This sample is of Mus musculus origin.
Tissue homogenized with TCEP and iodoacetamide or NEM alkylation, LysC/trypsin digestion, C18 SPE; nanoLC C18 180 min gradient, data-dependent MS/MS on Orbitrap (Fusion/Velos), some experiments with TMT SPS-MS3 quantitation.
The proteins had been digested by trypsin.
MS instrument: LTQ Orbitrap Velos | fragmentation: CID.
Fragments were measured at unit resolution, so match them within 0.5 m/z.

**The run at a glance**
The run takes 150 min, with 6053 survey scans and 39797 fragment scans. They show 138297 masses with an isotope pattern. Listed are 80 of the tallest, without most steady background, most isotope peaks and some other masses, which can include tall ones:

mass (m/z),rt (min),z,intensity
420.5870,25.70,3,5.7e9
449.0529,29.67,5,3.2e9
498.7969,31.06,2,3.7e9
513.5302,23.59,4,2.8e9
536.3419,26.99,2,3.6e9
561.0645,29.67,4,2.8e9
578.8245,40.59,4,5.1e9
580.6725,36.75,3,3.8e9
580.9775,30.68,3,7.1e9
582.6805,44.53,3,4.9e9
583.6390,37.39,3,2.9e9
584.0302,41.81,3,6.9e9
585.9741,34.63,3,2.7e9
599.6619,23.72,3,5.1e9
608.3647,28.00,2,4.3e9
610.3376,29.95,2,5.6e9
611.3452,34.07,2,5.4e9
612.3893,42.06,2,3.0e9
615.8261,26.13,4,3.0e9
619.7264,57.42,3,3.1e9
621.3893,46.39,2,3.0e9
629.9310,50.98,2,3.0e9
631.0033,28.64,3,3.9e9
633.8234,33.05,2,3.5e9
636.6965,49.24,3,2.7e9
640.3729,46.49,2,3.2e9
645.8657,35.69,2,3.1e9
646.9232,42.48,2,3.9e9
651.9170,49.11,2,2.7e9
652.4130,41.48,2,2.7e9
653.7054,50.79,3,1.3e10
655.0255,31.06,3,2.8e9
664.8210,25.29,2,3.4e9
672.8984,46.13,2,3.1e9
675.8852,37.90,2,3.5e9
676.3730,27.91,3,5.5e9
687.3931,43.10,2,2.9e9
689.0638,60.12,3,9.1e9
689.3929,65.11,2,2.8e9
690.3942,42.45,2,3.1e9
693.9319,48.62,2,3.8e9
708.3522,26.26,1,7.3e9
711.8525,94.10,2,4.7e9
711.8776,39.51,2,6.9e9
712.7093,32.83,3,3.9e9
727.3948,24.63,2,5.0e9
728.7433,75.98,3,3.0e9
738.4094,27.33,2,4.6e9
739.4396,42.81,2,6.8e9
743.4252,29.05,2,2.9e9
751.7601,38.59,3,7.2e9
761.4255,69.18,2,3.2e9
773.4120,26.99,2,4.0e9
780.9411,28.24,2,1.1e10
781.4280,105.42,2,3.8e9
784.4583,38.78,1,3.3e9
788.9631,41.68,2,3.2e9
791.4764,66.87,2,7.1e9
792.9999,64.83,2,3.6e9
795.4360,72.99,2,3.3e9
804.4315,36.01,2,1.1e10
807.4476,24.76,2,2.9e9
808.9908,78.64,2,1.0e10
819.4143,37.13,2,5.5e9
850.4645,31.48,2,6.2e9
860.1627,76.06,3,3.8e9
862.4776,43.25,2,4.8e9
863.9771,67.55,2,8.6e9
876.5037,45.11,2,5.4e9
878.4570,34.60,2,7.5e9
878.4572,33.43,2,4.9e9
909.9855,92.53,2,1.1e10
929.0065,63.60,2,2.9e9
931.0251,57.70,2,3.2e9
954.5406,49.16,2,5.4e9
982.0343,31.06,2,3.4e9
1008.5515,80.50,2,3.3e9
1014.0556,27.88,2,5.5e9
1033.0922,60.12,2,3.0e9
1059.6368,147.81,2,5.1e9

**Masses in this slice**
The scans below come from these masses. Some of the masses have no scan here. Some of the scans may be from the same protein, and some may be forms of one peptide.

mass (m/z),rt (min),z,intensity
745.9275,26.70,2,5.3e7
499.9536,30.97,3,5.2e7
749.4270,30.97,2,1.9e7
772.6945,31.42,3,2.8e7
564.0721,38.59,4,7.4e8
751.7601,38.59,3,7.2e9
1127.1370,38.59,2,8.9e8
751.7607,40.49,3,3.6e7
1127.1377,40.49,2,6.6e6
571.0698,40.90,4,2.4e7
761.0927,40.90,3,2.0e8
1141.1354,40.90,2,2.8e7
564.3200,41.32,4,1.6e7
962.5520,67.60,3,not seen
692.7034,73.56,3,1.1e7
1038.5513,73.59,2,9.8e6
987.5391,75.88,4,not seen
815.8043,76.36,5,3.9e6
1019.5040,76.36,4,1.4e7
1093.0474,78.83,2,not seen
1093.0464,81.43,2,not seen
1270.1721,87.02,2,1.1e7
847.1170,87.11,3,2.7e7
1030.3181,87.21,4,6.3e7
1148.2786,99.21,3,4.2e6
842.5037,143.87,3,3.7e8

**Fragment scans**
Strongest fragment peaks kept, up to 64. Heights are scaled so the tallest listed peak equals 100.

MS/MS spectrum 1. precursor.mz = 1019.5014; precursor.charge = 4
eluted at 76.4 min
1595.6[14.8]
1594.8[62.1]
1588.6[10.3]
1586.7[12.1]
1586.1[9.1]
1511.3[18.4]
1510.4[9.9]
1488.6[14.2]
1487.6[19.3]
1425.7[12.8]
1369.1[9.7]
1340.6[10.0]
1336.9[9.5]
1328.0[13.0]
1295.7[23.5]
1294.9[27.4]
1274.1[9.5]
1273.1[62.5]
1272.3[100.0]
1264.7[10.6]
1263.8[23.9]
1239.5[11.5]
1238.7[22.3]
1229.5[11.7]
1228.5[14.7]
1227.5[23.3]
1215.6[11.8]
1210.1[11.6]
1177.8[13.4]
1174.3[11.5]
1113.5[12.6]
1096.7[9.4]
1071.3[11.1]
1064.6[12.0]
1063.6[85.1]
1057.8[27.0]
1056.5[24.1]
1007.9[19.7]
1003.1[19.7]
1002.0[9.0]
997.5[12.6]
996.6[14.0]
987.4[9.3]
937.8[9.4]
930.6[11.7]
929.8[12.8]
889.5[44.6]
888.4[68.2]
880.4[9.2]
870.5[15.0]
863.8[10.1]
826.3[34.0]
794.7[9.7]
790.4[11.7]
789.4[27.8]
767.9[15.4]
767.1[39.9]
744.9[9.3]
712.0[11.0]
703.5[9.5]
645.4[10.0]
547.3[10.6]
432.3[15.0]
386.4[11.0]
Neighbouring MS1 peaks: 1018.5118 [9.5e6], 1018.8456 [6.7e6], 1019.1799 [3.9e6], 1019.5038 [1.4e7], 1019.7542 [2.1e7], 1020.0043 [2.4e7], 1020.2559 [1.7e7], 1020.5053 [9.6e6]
Hits: {"[+229.1629]-SAAATSAVPAPNHQPEVFC[+125.0477]NQIFINNEWHDAVSR": "firm"}
Source protein: Aldehyde dehydrogenase, mitochondrial (Aldh2, P47738)
Matched peaks: y20++ at 1272.3, y26+++ at 1063.6, b8 at 888.4, b8 isotope at 889.5, b14++ at 767.1, b7 at 789.4, b22++ at 1294.9, b10 at 1056.5, y10 at 1227.5, b18++ at 1003.1, y12 at 1487.6, b8-H2O or y7 at 870.5, y4 at 432.3, y10 isotope at 1228.5, y12 isotope at 1488.6, y9 at 1113.5, b7 isotope at 790.4, b20++ at 1174.3, y5 at 547.3, y11 at 1340.6, y24++ at 1510.4

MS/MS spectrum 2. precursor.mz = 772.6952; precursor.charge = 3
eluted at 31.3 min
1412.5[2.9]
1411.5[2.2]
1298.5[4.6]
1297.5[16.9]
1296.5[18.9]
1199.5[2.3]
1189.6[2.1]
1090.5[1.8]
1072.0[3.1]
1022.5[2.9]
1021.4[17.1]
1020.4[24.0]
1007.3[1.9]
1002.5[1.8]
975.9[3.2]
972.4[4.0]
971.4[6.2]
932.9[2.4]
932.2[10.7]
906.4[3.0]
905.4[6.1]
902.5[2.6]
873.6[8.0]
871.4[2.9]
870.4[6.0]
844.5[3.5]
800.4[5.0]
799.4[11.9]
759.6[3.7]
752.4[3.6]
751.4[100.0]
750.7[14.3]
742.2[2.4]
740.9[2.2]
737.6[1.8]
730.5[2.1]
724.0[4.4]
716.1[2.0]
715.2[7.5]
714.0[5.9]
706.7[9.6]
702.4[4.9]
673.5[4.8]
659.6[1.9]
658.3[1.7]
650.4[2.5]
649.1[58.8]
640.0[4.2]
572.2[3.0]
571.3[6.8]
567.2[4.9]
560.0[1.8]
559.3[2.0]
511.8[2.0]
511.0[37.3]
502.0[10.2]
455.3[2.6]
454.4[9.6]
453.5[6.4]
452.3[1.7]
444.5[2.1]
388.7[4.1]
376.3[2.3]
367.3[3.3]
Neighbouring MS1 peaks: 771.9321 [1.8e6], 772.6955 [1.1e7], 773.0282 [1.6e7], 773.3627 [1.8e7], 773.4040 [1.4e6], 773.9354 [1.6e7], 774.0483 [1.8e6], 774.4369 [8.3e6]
Hits: {"[+229.1629]-HSPPQEDPC[+125.0477]TAC[+125.0477]GPLER": "firm"}
Source protein: Sphingomyelin phosphodiesterase 2 (Smpd2, O70572)
Matched peaks: y10++ at 649.1, b7++ at 511.0, b7 at 1020.4, y10 at 1296.5, b7 isotope at 1021.4, y10 isotope at 1297.5, b11-H2O++ or b11-NH3++ at 750.7, y6 at 799.4, y15++ at 932.2, b2 at 454.4, y11++ at 706.7, b12++ at 873.6, y5 at 571.3, y8 at 971.4, b6 at 905.4, y7 at 870.4, y6 isotope at 800.4, b9++ at 673.5, b10++ at 724.0, b5++ at 388.7, y8 isotope at 972.4, b1 at 367.3, y5 isotope at 572.2, b6 isotope at 906.4, y7 isotope at 871.4, b2 isotope at 455.3, y9 at 1199.5, y11 at 1411.5, b8++ at 559.3

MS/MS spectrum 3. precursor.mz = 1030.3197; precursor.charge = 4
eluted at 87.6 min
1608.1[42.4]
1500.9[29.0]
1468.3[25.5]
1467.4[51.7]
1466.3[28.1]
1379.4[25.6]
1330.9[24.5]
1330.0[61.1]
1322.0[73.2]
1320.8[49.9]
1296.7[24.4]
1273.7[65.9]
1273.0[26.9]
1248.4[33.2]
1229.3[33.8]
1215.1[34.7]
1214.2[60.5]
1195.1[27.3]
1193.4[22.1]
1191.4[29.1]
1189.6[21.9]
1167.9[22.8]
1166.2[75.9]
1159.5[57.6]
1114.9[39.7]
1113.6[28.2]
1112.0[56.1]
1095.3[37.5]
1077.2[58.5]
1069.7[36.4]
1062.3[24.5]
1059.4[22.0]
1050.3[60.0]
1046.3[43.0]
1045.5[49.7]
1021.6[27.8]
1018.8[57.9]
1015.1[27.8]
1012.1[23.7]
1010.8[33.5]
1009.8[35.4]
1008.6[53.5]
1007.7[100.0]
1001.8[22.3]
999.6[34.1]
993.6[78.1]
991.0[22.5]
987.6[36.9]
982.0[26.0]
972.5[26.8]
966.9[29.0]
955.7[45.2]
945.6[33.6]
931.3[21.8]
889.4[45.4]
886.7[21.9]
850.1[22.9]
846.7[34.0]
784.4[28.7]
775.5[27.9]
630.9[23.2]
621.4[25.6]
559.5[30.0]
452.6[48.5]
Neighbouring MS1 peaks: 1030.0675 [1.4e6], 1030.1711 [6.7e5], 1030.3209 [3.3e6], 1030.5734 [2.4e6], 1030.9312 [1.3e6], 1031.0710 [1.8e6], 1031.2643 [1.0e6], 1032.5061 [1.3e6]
Hits: {"[+229.1629]-TFPTVNPSTGEVIC[+125.0477]QVAEGNK[+229.1629]EDVDK[+229.1629]AVK[+229.1629] at M+1": "good"}
Source protein: Aldehyde dehydrogenase, mitochondrial (Aldh2, P47738)
Matched peaks: y16++ at 1273.7, y17++ at 1330.0, y27+++ at 1214.2, b17++ at 1050.3, y23+++ at 1077.2, y5 at 1018.8, y15++ at 1159.5, y4++ at 452.6, b6 at 889.4, b25++ at 1608.1, b18++ or y24+++ at 1114.9, y14++ at 1095.3, y11++ at 945.6, y6++ at 559.5, b26+++ or b20-H2O++ at 1191.4, b23++ at 1500.9, b5 at 775.5, y20+++ at 982.0, y18++ at 1379.4, y4-NH3 at 886.7

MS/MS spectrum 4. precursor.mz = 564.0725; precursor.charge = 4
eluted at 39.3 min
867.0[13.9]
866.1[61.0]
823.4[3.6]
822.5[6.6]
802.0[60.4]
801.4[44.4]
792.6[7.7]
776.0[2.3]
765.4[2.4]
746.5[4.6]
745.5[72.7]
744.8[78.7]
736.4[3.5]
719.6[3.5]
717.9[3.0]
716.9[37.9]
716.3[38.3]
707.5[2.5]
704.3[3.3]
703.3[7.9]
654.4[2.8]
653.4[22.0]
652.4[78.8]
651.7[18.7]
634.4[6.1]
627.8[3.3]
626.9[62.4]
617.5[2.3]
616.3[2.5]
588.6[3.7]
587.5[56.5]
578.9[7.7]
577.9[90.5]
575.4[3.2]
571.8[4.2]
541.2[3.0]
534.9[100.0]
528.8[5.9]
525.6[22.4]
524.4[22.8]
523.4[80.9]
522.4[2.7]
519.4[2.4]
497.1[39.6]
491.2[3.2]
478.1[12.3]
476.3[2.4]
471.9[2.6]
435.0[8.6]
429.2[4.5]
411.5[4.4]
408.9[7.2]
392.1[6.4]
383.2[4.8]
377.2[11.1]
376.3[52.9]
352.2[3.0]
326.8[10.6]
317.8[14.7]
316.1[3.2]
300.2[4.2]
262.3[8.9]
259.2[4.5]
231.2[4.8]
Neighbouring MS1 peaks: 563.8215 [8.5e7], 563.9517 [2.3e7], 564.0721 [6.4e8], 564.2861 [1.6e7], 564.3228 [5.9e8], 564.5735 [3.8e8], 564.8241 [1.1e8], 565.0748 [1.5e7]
Hits: {"[+229.1629]-SEEQLK[+229.1629]EEGIEFK[+229.1629]": "firm"}
Source protein: Dihydrolipoyl dehydrogenase, mitochondrial (Dld, O08749)
Matched peaks: y2 at 523.4, y3 at 652.4, b9++ at 744.8, b11++ at 866.1, b6++ at 587.5, y1 at 376.3, b10++ at 801.4, b8++ at 716.3, y2 isotope at 524.4, y3 isotope at 653.4, b7++ at 651.7, y1 isotope at 377.2, y3++ at 326.8, y2++ at 262.3, b4 at 703.3, y5 at 822.5, y3-H2O at 634.4, y5 isotope at 823.4, y8++ at 719.6, b4 isotope at 704.3, b3 at 575.4, y6++ at 476.3, y4 at 765.4, y9++ at 776.0

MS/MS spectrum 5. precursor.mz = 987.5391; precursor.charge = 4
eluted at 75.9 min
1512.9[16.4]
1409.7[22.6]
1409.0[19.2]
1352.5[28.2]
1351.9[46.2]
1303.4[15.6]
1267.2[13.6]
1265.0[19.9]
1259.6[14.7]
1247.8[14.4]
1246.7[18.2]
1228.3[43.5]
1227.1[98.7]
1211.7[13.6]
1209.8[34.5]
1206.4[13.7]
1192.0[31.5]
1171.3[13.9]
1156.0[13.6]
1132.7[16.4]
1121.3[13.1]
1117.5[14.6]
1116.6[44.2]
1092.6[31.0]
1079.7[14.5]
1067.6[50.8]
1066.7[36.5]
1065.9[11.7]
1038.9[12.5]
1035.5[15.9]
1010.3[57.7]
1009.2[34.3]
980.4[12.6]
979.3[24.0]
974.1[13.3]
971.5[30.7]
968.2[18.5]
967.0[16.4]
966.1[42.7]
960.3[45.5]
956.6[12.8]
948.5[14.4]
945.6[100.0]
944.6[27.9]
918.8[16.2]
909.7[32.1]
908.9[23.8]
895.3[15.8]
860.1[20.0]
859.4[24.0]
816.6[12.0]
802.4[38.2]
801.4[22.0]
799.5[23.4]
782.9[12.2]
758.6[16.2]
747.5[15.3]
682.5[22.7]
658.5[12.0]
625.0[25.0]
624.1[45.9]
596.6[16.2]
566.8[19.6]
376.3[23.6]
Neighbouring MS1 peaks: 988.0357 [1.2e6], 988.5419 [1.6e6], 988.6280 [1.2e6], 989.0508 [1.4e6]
Hits: {"[+229.1629]-K[+229.1629]TFPTVNPSTGEVIC[+125.0477]QVAEGNK[+229.1629]EDVDK[+229.1629]": "good"}
Source protein: Aldehyde dehydrogenase, mitochondrial (Aldh2, P47738)
Matched peaks: b7++ at 624.1, b12++ at 859.4, b13++ at 908.9, y1 at 376.3, b6++ at 566.8, b7 at 1246.7, b6 at 1132.7, y6++ at 596.6, y18++ at 1259.6, b15++ at 1079.7, b7 isotope at 1247.8, y16-H2O++ at 1171.3, y26+++ at 1121.3, b14-H2O++ at 956.6, y14++ at 1065.9

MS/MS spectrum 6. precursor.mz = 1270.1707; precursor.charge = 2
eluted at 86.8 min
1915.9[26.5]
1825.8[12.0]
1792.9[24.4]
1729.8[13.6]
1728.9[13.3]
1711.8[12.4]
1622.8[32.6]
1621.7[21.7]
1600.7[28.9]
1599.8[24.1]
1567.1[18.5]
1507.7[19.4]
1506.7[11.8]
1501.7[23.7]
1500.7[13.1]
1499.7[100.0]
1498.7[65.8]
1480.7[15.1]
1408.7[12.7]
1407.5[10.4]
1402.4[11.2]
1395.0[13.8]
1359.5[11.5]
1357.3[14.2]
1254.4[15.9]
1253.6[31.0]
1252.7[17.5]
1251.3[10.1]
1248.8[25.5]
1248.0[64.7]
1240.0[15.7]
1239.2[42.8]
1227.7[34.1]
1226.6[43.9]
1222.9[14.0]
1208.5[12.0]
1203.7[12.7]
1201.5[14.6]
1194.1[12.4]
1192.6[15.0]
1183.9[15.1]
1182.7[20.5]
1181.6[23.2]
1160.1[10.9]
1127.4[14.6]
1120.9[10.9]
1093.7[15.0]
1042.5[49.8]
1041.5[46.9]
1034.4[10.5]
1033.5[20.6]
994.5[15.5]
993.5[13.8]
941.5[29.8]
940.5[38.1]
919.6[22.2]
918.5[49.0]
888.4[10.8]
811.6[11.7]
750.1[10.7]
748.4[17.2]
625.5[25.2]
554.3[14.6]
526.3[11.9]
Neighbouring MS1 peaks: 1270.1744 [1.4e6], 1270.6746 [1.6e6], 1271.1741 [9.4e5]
Hits: {"[+229.1629]-GPGLAWETPPTAVDVASGC[+125.0477]K[+229.1629]": "firm"}
Source protein: Transforming, acidic coiled-coil containing protein 1 (Tacc1, A0A1B0GSC1)
Matched peaks: y12 at 1498.7, y6 at 918.5, b8 at 1041.5, b7 at 940.5, y13 isotope at 1600.7, b5 at 625.5, y13 at 1599.8, y6 isotope at 919.6, b14 at 1621.7, y7 at 1033.5, y4 at 748.4, y12-H2O at 1480.7, b4 at 554.3, y16++ at 993.5, y14 isotope at 1729.8, y14 at 1728.9, y9 at 1203.7, y14-NH3 at 1711.8, a4 at 526.3, b13 at 1506.7, b6 at 811.6, y12++ at 750.1, y7 isotope at 1034.4

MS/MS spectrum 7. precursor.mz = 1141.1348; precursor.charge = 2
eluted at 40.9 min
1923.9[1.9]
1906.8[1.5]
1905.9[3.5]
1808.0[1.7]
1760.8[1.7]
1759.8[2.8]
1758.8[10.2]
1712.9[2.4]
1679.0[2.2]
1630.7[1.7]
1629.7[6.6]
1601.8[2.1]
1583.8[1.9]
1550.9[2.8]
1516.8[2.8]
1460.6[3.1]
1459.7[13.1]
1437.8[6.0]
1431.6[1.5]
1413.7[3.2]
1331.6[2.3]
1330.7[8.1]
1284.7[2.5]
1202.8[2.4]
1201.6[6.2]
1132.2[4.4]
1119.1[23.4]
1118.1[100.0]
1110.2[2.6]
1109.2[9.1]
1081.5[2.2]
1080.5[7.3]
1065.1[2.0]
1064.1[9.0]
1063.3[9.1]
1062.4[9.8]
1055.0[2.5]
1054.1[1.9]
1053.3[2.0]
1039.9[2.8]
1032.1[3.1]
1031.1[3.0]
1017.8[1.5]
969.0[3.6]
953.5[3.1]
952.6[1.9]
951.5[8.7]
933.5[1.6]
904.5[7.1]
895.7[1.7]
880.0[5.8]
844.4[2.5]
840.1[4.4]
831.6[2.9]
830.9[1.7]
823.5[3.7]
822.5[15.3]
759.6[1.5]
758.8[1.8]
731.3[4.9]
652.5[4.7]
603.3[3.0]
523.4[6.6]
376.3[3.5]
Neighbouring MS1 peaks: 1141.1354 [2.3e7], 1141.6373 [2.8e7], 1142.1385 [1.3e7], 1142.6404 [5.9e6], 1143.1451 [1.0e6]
Relative to scan 4, the neutral mass is about 27.99 Da heavier. Recurring here: scan 4's y1, y2, y3 and y5. Moved by the same mass, divided by the ion's charge: that scan's b3 to 603.3, b4 to 731.3, b11++ to 880.0.
Hits: {"[+229.1629]-S[+27.9949]EEQLK[+229.1629]EEGIEFK[+229.1629]": "good"}
Source protein: Dihydrolipoyl dehydrogenase, mitochondrial (Dld, O08749)
Matched peaks: y5 at 822.5, b8 at 1459.7, b11 at 1758.8, y6 at 951.5, b7 at 1330.7, y7 at 1080.5, y11++ at 904.5, y2 at 523.4, b10 at 1629.7, b6 at 1201.6, y8 at 1437.8, b11++ at 880.0, b4 at 731.3, y3 at 652.5, precursor-H2O++ at 1132.2, y10++ at 840.1, y5 isotope at 823.5, y12++ at 969.0, b12 at 1905.9, y1 at 376.3, b8 isotope at 1460.6, b12++ at 953.5, b3 at 603.3, b9 at 1516.8, y9 at 1550.9, b11 isotope at 1759.8, b5 at 844.4, b7 isotope at 1331.6, y10 at 1679.0, y7 isotope at 1081.5, a10 at 1601.8, y6 isotope at 952.6, b10 isotope at 1630.7, y6-H2O at 933.5, b12 isotope at 1906.8

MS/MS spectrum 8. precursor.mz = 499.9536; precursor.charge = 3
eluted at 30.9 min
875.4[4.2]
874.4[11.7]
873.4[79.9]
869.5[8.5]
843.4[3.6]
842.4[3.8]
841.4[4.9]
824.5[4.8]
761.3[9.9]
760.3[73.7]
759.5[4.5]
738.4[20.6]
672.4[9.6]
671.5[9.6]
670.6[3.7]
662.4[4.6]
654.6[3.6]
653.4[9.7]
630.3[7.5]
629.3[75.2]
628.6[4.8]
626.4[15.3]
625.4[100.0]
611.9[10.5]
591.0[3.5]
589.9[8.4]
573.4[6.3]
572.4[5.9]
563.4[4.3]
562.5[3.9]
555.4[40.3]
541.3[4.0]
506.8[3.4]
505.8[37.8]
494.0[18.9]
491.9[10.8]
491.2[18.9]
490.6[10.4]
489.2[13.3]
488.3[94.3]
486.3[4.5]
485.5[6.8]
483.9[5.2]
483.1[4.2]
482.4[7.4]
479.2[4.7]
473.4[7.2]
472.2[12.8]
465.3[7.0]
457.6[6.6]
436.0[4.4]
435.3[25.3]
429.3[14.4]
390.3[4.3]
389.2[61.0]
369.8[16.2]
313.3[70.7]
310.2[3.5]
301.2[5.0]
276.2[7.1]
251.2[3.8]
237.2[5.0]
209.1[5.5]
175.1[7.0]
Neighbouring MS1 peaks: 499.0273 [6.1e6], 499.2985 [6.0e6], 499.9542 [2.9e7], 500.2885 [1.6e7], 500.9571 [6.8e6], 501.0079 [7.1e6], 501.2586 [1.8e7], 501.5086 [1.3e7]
Hits: {"[+229.1629]-AQAEMLHVLTR": "firm"}
Source protein: Sphingomyelin phosphodiesterase 2 (Smpd2, O70572)
Matched peaks: y5 at 625.4, y4 at 488.3, b6 at 873.4, b4 at 629.3, b5 at 760.3, y5++ at 313.3, y3 at 389.2, b8++ at 555.4, b7++ at 505.8, y7++ at 435.3, y6 at 738.4, y8-NH3++ or y8-H2O++ at 491.2, precursor-H2O+++ at 494.0, y6++ at 369.8, y5 isotope at 626.4, b2 at 429.3, y4 isotope at 489.2, a3 at 472.2, b6 isotope at 874.4, b9++ at 611.9, b5 isotope at 761.3, b10-H2O++ at 653.4, y7 at 869.5, b4 isotope at 630.3, b3-H2O at 482.4, y2 at 276.2, y1 at 175.1, b1 at 301.2, b10++ at 662.4, y3 isotope at 390.3

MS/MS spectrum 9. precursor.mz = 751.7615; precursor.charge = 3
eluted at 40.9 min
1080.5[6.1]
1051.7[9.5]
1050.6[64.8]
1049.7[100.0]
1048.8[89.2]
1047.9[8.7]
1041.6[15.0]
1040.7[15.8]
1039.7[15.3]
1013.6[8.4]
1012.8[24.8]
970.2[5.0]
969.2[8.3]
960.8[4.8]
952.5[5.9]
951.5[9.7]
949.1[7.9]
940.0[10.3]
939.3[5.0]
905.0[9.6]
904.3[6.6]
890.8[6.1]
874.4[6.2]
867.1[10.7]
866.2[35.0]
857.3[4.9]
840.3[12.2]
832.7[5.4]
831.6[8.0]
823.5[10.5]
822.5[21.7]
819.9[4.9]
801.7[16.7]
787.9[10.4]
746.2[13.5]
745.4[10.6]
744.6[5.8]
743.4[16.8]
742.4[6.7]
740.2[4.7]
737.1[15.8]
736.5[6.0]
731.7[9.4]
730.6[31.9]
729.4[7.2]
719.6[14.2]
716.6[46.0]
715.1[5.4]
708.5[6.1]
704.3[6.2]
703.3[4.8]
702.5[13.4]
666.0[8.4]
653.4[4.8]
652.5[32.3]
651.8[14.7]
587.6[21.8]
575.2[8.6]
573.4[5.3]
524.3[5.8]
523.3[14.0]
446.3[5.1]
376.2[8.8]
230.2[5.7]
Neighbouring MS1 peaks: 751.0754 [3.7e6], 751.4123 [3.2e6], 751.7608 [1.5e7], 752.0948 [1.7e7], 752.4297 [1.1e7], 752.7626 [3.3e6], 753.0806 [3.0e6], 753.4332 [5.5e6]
The same neutral mass as scan 4, at another charge, but 2 min later. Shared peaks include that scan's b8++, b10++, b11++, y1, y2, y3, y5 and y8++.
Hits: {"[+229.1629]-SEEQLK[+229.1629]EEGIEFK[+229.1629]": "firm"}
Source protein: Dihydrolipoyl dehydrogenase, mitochondrial (Dld, O08749)
Matched peaks: b8++ at 716.6, b11++ at 866.2, y3 at 652.5, b6++ at 587.6, y5 at 822.5, b10++ at 801.7, b7++ at 651.8, y8++ at 719.6, y2 at 523.3, y10++ at 840.3, b9++ at 745.4, y5 isotope at 823.5, b12++ at 940.0, y6 at 951.5, y11++ at 905.0, y1 at 376.2, b3 at 575.2, y12++ at 969.2, y7 at 1080.5, y6 isotope at 952.5, y2 isotope at 524.3, b2 at 446.3, y3 isotope at 653.4

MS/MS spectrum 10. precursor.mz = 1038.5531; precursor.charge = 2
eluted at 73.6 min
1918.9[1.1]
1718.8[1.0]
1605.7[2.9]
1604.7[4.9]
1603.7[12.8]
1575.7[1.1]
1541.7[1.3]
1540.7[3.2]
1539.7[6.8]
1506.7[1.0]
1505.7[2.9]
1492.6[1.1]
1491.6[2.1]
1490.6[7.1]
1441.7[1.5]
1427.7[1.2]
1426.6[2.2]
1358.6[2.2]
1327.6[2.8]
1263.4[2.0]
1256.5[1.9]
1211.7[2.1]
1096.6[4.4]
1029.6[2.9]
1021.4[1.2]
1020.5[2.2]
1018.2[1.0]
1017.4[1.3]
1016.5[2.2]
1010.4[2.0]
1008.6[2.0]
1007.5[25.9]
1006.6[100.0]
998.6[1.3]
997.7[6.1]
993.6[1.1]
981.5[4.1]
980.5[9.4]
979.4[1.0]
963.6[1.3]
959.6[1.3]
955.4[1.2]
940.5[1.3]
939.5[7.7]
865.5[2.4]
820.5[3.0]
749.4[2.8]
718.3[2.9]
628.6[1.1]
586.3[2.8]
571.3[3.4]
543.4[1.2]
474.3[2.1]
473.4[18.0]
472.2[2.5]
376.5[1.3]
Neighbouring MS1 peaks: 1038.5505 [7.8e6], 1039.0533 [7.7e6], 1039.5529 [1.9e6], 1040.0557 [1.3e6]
Hits: {"[+229.1629]-QNVFFDM[+15.9949]EAYLPK[+229.1629]": "firm"}
Source protein: Transmembrane protein 120B (Tmem120b, Q3TA38)
Matched peaks: y2 at 473.4, b11 at 1603.7, b6 at 980.5, b10 at 1490.6, b11 isotope at 1604.7, y7 at 1096.6, b6 isotope at 981.5, b3 at 571.3, y5 at 820.5, y10 at 1505.7, b4 at 718.3, precursor-H2O++ at 1029.6, b9 at 1327.6, y4 at 749.4, y3 at 586.3, b2 at 472.2, b5 at 865.5, y9 at 1358.6, y8 at 1211.7, y2 isotope at 474.3, b10 isotope at 1491.6, y10 isotope at 1506.7

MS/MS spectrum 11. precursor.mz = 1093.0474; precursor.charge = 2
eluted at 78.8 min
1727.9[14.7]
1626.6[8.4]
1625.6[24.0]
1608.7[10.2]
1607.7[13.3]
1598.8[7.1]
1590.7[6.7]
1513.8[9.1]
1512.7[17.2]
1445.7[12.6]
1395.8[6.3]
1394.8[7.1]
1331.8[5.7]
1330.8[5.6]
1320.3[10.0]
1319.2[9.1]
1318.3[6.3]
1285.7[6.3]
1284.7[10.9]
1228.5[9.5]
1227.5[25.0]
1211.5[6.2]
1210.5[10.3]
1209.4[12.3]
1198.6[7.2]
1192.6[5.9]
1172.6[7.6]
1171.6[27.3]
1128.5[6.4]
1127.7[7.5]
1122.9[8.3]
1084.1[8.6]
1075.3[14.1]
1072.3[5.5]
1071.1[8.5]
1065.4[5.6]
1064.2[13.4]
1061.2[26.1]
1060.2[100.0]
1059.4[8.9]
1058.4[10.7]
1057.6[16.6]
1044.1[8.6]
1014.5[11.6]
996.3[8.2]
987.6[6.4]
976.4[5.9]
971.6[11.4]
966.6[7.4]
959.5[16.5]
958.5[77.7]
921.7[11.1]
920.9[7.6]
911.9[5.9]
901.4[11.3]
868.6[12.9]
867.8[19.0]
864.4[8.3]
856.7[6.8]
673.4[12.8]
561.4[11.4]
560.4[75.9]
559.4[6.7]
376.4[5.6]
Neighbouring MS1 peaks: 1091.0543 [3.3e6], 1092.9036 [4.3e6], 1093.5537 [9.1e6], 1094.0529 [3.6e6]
Hits: {"NETLGGTC[+125.0477]LNVGC[+125.0477]IPSK[+229.1629]": "firm"}
Source protein: Dihydrolipoyl dehydrogenase, mitochondrial (Dld, O08749)
Matched peaks: y6 at 958.5, y3 at 560.4, y8 at 1171.6, b11 at 1227.5, b14 at 1625.6, b13 at 1512.7, y7 at 1057.6, y6 isotope at 959.5, y13 at 1727.9, b14-H2O at 1607.7, y4 at 673.4, b9 at 1014.5, y15++ at 971.6, y3 isotope at 561.4, y5 at 901.4, y9 at 1284.7, y7 isotope at 1058.4, b11 isotope at 1228.5, b13 isotope at 1513.8, precursor-H2O++ at 1084.1, b14 isotope at 1626.6, y13++ at 864.4, y8 isotope at 1172.6, y14++ at 920.9, b10 at 1128.5, y9 isotope at 1285.7, y14-H2O++ at 911.9, y1 at 376.4

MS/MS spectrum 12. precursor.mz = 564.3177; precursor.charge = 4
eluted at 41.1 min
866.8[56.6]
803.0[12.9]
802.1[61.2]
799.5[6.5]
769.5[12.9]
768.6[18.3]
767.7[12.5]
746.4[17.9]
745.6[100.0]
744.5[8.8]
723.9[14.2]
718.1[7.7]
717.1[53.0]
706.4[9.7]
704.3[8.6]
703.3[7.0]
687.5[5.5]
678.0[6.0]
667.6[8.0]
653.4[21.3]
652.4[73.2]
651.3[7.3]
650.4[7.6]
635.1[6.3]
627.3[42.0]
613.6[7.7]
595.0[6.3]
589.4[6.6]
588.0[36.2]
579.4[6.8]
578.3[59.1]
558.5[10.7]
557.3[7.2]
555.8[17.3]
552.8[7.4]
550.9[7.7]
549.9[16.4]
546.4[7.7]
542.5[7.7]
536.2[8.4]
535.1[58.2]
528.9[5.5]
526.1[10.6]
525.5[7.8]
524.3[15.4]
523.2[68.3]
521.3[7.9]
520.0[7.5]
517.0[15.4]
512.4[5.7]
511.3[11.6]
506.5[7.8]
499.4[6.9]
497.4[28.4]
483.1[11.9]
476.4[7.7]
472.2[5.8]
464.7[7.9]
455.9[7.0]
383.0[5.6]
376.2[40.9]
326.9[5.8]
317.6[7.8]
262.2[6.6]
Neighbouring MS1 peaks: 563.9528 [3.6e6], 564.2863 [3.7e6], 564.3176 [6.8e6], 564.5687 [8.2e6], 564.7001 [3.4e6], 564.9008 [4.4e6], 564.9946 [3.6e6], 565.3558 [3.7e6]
Relative to scan 9, the neutral mass is about 0.98 Da heavier. Shared peaks include that scan's b6++, b8++, b9++, b10++, y1, y2 and y3.
Hits: {"[+229.1629]-SEEQ[+0.9840]LK[+229.1629]EEGIEFK[+229.1629]": "good"}
Source protein: Dihydrolipoyl dehydrogenase, mitochondrial (Dld, O08749)
Matched peaks: b9++ at 745.6, y3 at 652.4, y2 at 523.2, b10++ at 802.1, b11++ at 866.8, b8++ at 717.1, y1 at 376.2, b6++ at 588.0, y3 isotope at 653.4, y2 isotope at 524.3, b4 at 704.3, y6++ at 476.4, b3-H2O at 557.3

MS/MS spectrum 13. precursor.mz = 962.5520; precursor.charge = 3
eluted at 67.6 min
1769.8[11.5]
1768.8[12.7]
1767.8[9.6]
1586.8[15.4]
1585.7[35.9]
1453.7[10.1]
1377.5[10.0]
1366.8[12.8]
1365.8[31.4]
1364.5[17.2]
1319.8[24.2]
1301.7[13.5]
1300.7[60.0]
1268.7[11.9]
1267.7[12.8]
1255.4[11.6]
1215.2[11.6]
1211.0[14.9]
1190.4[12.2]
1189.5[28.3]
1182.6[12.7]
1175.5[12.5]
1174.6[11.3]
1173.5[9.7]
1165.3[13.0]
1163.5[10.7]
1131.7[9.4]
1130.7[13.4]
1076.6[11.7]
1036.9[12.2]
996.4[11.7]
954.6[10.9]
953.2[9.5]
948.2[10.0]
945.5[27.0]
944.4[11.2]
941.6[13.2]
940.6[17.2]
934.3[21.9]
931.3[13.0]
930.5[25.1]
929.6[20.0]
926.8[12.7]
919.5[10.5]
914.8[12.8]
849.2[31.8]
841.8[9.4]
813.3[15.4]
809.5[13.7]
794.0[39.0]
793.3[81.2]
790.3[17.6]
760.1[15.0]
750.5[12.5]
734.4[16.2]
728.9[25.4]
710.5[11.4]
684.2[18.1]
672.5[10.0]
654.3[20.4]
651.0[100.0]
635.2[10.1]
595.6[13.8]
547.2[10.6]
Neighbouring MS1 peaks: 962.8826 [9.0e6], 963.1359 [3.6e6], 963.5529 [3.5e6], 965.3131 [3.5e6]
Hits: {"[+229.1629]-K[+229.1629]DWTEAPGLEPPATSLSTVAK[+229.1629]": "good"}
Source protein: Rho GTPase-activating protein 45 (Arhgap45, Q3TBD2)
Matched peaks: y11++ at 651.0, b10++ at 793.3, y11 at 1300.7, b10 at 1585.7, y15++ at 849.2, b6 at 1189.5, b9++ at 728.9, y7 at 934.3, b2-H2O at 684.2, y5 at 734.4, b10 isotope at 1586.8, b19-H2O++ at 1211.0, y11 isotope at 1301.7, y16 isotope at 1768.8, b6 isotope at 1190.4, b16++ at 1076.6, b8++ at 672.5, y16 at 1767.8, b11++ at 841.8

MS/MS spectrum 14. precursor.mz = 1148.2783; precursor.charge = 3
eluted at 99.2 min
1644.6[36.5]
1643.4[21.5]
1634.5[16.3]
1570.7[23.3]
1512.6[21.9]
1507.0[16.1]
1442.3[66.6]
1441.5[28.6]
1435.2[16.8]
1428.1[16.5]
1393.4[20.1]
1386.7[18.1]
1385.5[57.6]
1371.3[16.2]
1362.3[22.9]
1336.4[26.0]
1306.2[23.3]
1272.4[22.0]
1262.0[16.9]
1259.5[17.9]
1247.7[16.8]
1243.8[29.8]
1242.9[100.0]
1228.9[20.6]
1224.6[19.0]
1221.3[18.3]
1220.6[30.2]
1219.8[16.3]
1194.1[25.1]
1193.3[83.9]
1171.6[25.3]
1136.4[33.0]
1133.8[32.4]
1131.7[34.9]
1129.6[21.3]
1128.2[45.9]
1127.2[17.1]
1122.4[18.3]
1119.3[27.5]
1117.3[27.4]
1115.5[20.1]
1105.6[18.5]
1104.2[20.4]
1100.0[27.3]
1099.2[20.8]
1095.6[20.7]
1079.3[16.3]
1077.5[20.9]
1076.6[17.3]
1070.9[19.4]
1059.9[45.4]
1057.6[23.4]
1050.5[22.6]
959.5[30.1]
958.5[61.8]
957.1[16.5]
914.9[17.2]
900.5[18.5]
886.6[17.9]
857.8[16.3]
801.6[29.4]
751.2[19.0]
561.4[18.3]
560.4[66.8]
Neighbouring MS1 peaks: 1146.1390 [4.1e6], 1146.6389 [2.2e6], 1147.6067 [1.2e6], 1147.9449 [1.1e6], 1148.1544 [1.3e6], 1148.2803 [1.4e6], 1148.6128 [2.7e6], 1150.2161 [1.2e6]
Hits: {"[+229.1629]-TVC[+125.0477]IEK[+229.1629]NETLGGTC[+125.0477]LNVGC[+125.0477]IPSK[+229.1629] at M+1": "firm"}
Source protein: Dihydrolipoyl dehydrogenase, mitochondrial (Dld, O08749)
Matched peaks: b17++ at 1242.9, b16++ at 1193.3, y3 at 560.4, y6 at 958.5, b19++ at 1385.5, b15++ at 1136.4, y6 isotope at 959.5, b9++ at 801.6, y19++ at 1336.4, y8 at 1171.6, y7 at 1057.6, y10 at 1512.6, b8++ at 751.2, b5 at 900.5, y3 isotope at 561.4, b11++ at 886.6, b12++ at 914.9, b15-H2O++ at 1127.2, y21++ at 1507.0

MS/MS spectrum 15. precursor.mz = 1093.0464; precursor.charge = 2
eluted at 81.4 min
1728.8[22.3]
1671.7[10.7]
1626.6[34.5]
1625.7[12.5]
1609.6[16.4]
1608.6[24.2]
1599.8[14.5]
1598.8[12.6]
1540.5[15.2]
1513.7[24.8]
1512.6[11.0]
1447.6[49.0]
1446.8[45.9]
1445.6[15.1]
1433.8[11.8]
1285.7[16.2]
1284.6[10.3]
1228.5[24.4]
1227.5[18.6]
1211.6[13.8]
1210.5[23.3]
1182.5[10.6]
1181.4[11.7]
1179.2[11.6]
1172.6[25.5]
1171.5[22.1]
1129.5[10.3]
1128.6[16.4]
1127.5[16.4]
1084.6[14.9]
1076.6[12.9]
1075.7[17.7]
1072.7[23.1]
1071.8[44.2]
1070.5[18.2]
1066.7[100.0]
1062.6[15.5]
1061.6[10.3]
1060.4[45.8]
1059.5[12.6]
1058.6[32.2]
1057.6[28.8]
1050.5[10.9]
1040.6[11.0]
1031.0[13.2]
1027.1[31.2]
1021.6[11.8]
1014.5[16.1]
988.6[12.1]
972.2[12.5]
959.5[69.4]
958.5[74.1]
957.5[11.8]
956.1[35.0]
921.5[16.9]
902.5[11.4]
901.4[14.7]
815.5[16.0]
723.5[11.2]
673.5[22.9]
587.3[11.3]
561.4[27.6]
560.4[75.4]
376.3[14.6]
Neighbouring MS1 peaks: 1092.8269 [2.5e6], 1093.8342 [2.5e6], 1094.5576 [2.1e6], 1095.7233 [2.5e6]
Same precursor as scan 11, but 3 min later. Recurring here: scan 11's b13, b14, y1, y3, y4, y6, y7 and y8.
Hits: {"NETLGGTC[+125.0477]LNVGC[+125.0477]IPSK[+229.1629]": "firm"}
Source protein: Dihydrolipoyl dehydrogenase, mitochondrial (Dld, O08749)
Matched peaks: y3 at 560.4, y6 at 958.5, y16-H2O++ at 1027.1, y7 at 1057.6, y3 isotope at 561.4, b11-NH3 at 1210.5, y4 at 673.5, y8 at 1171.5, b11 at 1227.5, b10 at 1128.6, b9 at 1014.5, b8 or y5 at 901.4, y1 at 376.3, b11-NH3 isotope at 1211.6, b14 at 1625.7, y7-NH3 at 1040.6, b13 at 1512.6, b12 at 1284.6, b10 isotope at 1129.5

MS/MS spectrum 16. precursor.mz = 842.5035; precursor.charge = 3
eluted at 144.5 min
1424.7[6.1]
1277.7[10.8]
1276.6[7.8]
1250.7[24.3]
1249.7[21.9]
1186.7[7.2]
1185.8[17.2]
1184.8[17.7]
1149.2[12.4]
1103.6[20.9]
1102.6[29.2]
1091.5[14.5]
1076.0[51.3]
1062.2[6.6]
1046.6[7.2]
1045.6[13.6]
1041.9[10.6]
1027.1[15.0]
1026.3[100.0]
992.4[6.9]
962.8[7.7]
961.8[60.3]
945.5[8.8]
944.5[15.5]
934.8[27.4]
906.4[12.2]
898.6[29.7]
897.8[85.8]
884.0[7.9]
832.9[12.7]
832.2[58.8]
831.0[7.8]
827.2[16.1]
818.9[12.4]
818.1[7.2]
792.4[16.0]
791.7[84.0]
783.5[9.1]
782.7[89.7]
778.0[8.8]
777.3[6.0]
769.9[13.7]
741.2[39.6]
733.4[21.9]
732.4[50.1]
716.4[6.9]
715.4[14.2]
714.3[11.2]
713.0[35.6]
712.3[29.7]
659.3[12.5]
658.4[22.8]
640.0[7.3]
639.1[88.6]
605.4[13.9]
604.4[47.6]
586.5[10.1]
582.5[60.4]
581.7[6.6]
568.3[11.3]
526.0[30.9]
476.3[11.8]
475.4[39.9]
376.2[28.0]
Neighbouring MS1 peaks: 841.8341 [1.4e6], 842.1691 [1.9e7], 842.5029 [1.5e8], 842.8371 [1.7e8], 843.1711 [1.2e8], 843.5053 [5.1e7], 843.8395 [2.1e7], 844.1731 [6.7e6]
Hits: {"[+229.1629]-EK[+229.1629]EISETSESLK[+229.1629]TK[+229.1629]": "speculative"}
Source protein: Pleckstrin homology domain-containing family A member 3 (Plekha3, Q9ERS4), if the peptide is right
Matched peaks: y6++ at 582.5, b13++ at 1076.0, y12+++ at 604.4, y9++ at 741.2, y1 at 376.2, y7 at 1250.7, b5 at 1045.6, b5 isotope at 1046.6

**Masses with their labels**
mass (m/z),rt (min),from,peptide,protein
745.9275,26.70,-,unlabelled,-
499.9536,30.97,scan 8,[+229.1629]-AQAEMLHVLTR,Smpd2
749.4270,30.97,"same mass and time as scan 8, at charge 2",[+229.1629]-AQAEMLHVLTR,Smpd2
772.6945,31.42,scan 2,[+229.1629]-HSPPQEDPC[+125.0477]TAC[+125.0477]GPLER,Smpd2
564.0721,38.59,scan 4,[+229.1629]-SEEQLK[+229.1629]EEGIEFK[+229.1629],Dld
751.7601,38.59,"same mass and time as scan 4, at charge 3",[+229.1629]-SEEQLK[+229.1629]EEGIEFK[+229.1629],Dld
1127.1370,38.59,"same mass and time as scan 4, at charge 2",[+229.1629]-SEEQLK[+229.1629]EEGIEFK[+229.1629],Dld
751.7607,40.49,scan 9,[+229.1629]-SEEQLK[+229.1629]EEGIEFK[+229.1629],Dld
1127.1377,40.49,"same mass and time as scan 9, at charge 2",[+229.1629]-SEEQLK[+229.1629]EEGIEFK[+229.1629],Dld
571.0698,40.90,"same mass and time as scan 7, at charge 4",[+229.1629]-S[+27.9949]EEQLK[+229.1629]EEGIEFK[+229.1629],Dld
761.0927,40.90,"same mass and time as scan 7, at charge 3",[+229.1629]-S[+27.9949]EEQLK[+229.1629]EEGIEFK[+229.1629],Dld
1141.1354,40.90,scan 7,[+229.1629]-S[+27.9949]EEQLK[+229.1629]EEGIEFK[+229.1629],Dld
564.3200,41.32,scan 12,[+229.1629]-SEEQ[+0.9840]LK[+229.1629]EEGIEFK[+229.1629],Dld
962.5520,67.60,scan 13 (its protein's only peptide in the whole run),[+229.1629]-K[+229.1629]DWTEAPGLEPPATSLSTVAK[+229.1629],Arhgap45 (rests on one peptide)
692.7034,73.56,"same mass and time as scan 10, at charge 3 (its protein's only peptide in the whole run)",[+229.1629]-QNVFFDM[+15.9949]EAYLPK[+229.1629],Tmem120b (rests on one peptide)
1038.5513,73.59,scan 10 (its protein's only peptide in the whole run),[+229.1629]-QNVFFDM[+15.9949]EAYLPK[+229.1629],Tmem120b (rests on one peptide)
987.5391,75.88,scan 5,[+229.1629]-K[+229.1629]TFPTVNPSTGEVIC[+125.0477]QVAEGNK[+229.1629]EDVDK[+229.1629],Aldh2
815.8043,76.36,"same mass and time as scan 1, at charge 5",[+229.1629]-SAAATSAVPAPNHQPEVFC[+125.0477]NQIFINNEWHDAVSR,Aldh2
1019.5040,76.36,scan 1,[+229.1629]-SAAATSAVPAPNHQPEVFC[+125.0477]NQIFINNEWHDAVSR,Aldh2
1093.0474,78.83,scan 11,NETLGGTC[+125.0477]LNVGC[+125.0477]IPSK[+229.1629],Dld
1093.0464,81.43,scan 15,NETLGGTC[+125.0477]LNVGC[+125.0477]IPSK[+229.1629],Dld
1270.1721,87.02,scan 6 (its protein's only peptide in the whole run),[+229.1629]-GPGLAWETPPTAVDVASGC[+125.0477]K[+229.1629],Tacc1 (rests on one peptide)
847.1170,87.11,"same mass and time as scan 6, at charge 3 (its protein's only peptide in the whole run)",[+229.1629]-GPGLAWETPPTAVDVASGC[+125.0477]K[+229.1629],Tacc1 (rests on one peptide)
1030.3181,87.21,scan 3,[+229.1629]-TFPTVNPSTGEVIC[+125.0477]QVAEGNK[+229.1629]EDVDK[+229.1629]AVK[+229.1629] at M+1,Aldh2
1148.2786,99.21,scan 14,[+229.1629]-TVC[+125.0477]IEK[+229.1629]NETLGGTC[+125.0477]LNVGC[+125.0477]IPSK[+229.1629] at M+1,Dld
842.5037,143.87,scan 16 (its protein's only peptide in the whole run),[+229.1629]-EK[+229.1629]EISETSESLK[+229.1629]TK[+229.1629] (only a guess),"Plekha3, if the peptide is right (rests on one peptide)"

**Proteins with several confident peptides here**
- Scans 1, 3 and 5: 3 peptides of Aldehyde dehydrogenase, mitochondrial (Aldh2, P47738). These scans cover residues 20-83 of its 519 residues.
- Scans 2 and 8: 2 peptides of Sphingomyelin phosphodiesterase 2 (Smpd2, O70572). These scans cover residues 283-299 and 385-395 of its 419 residues.
- Scans 4, 7, 9, 11, 12, 14 and 15: 3 peptides of Dihydrolipoyl dehydrogenase, mitochondrial (Dld, O08749). These scans cover residues 67-89 and 405-417 of its 509 residues.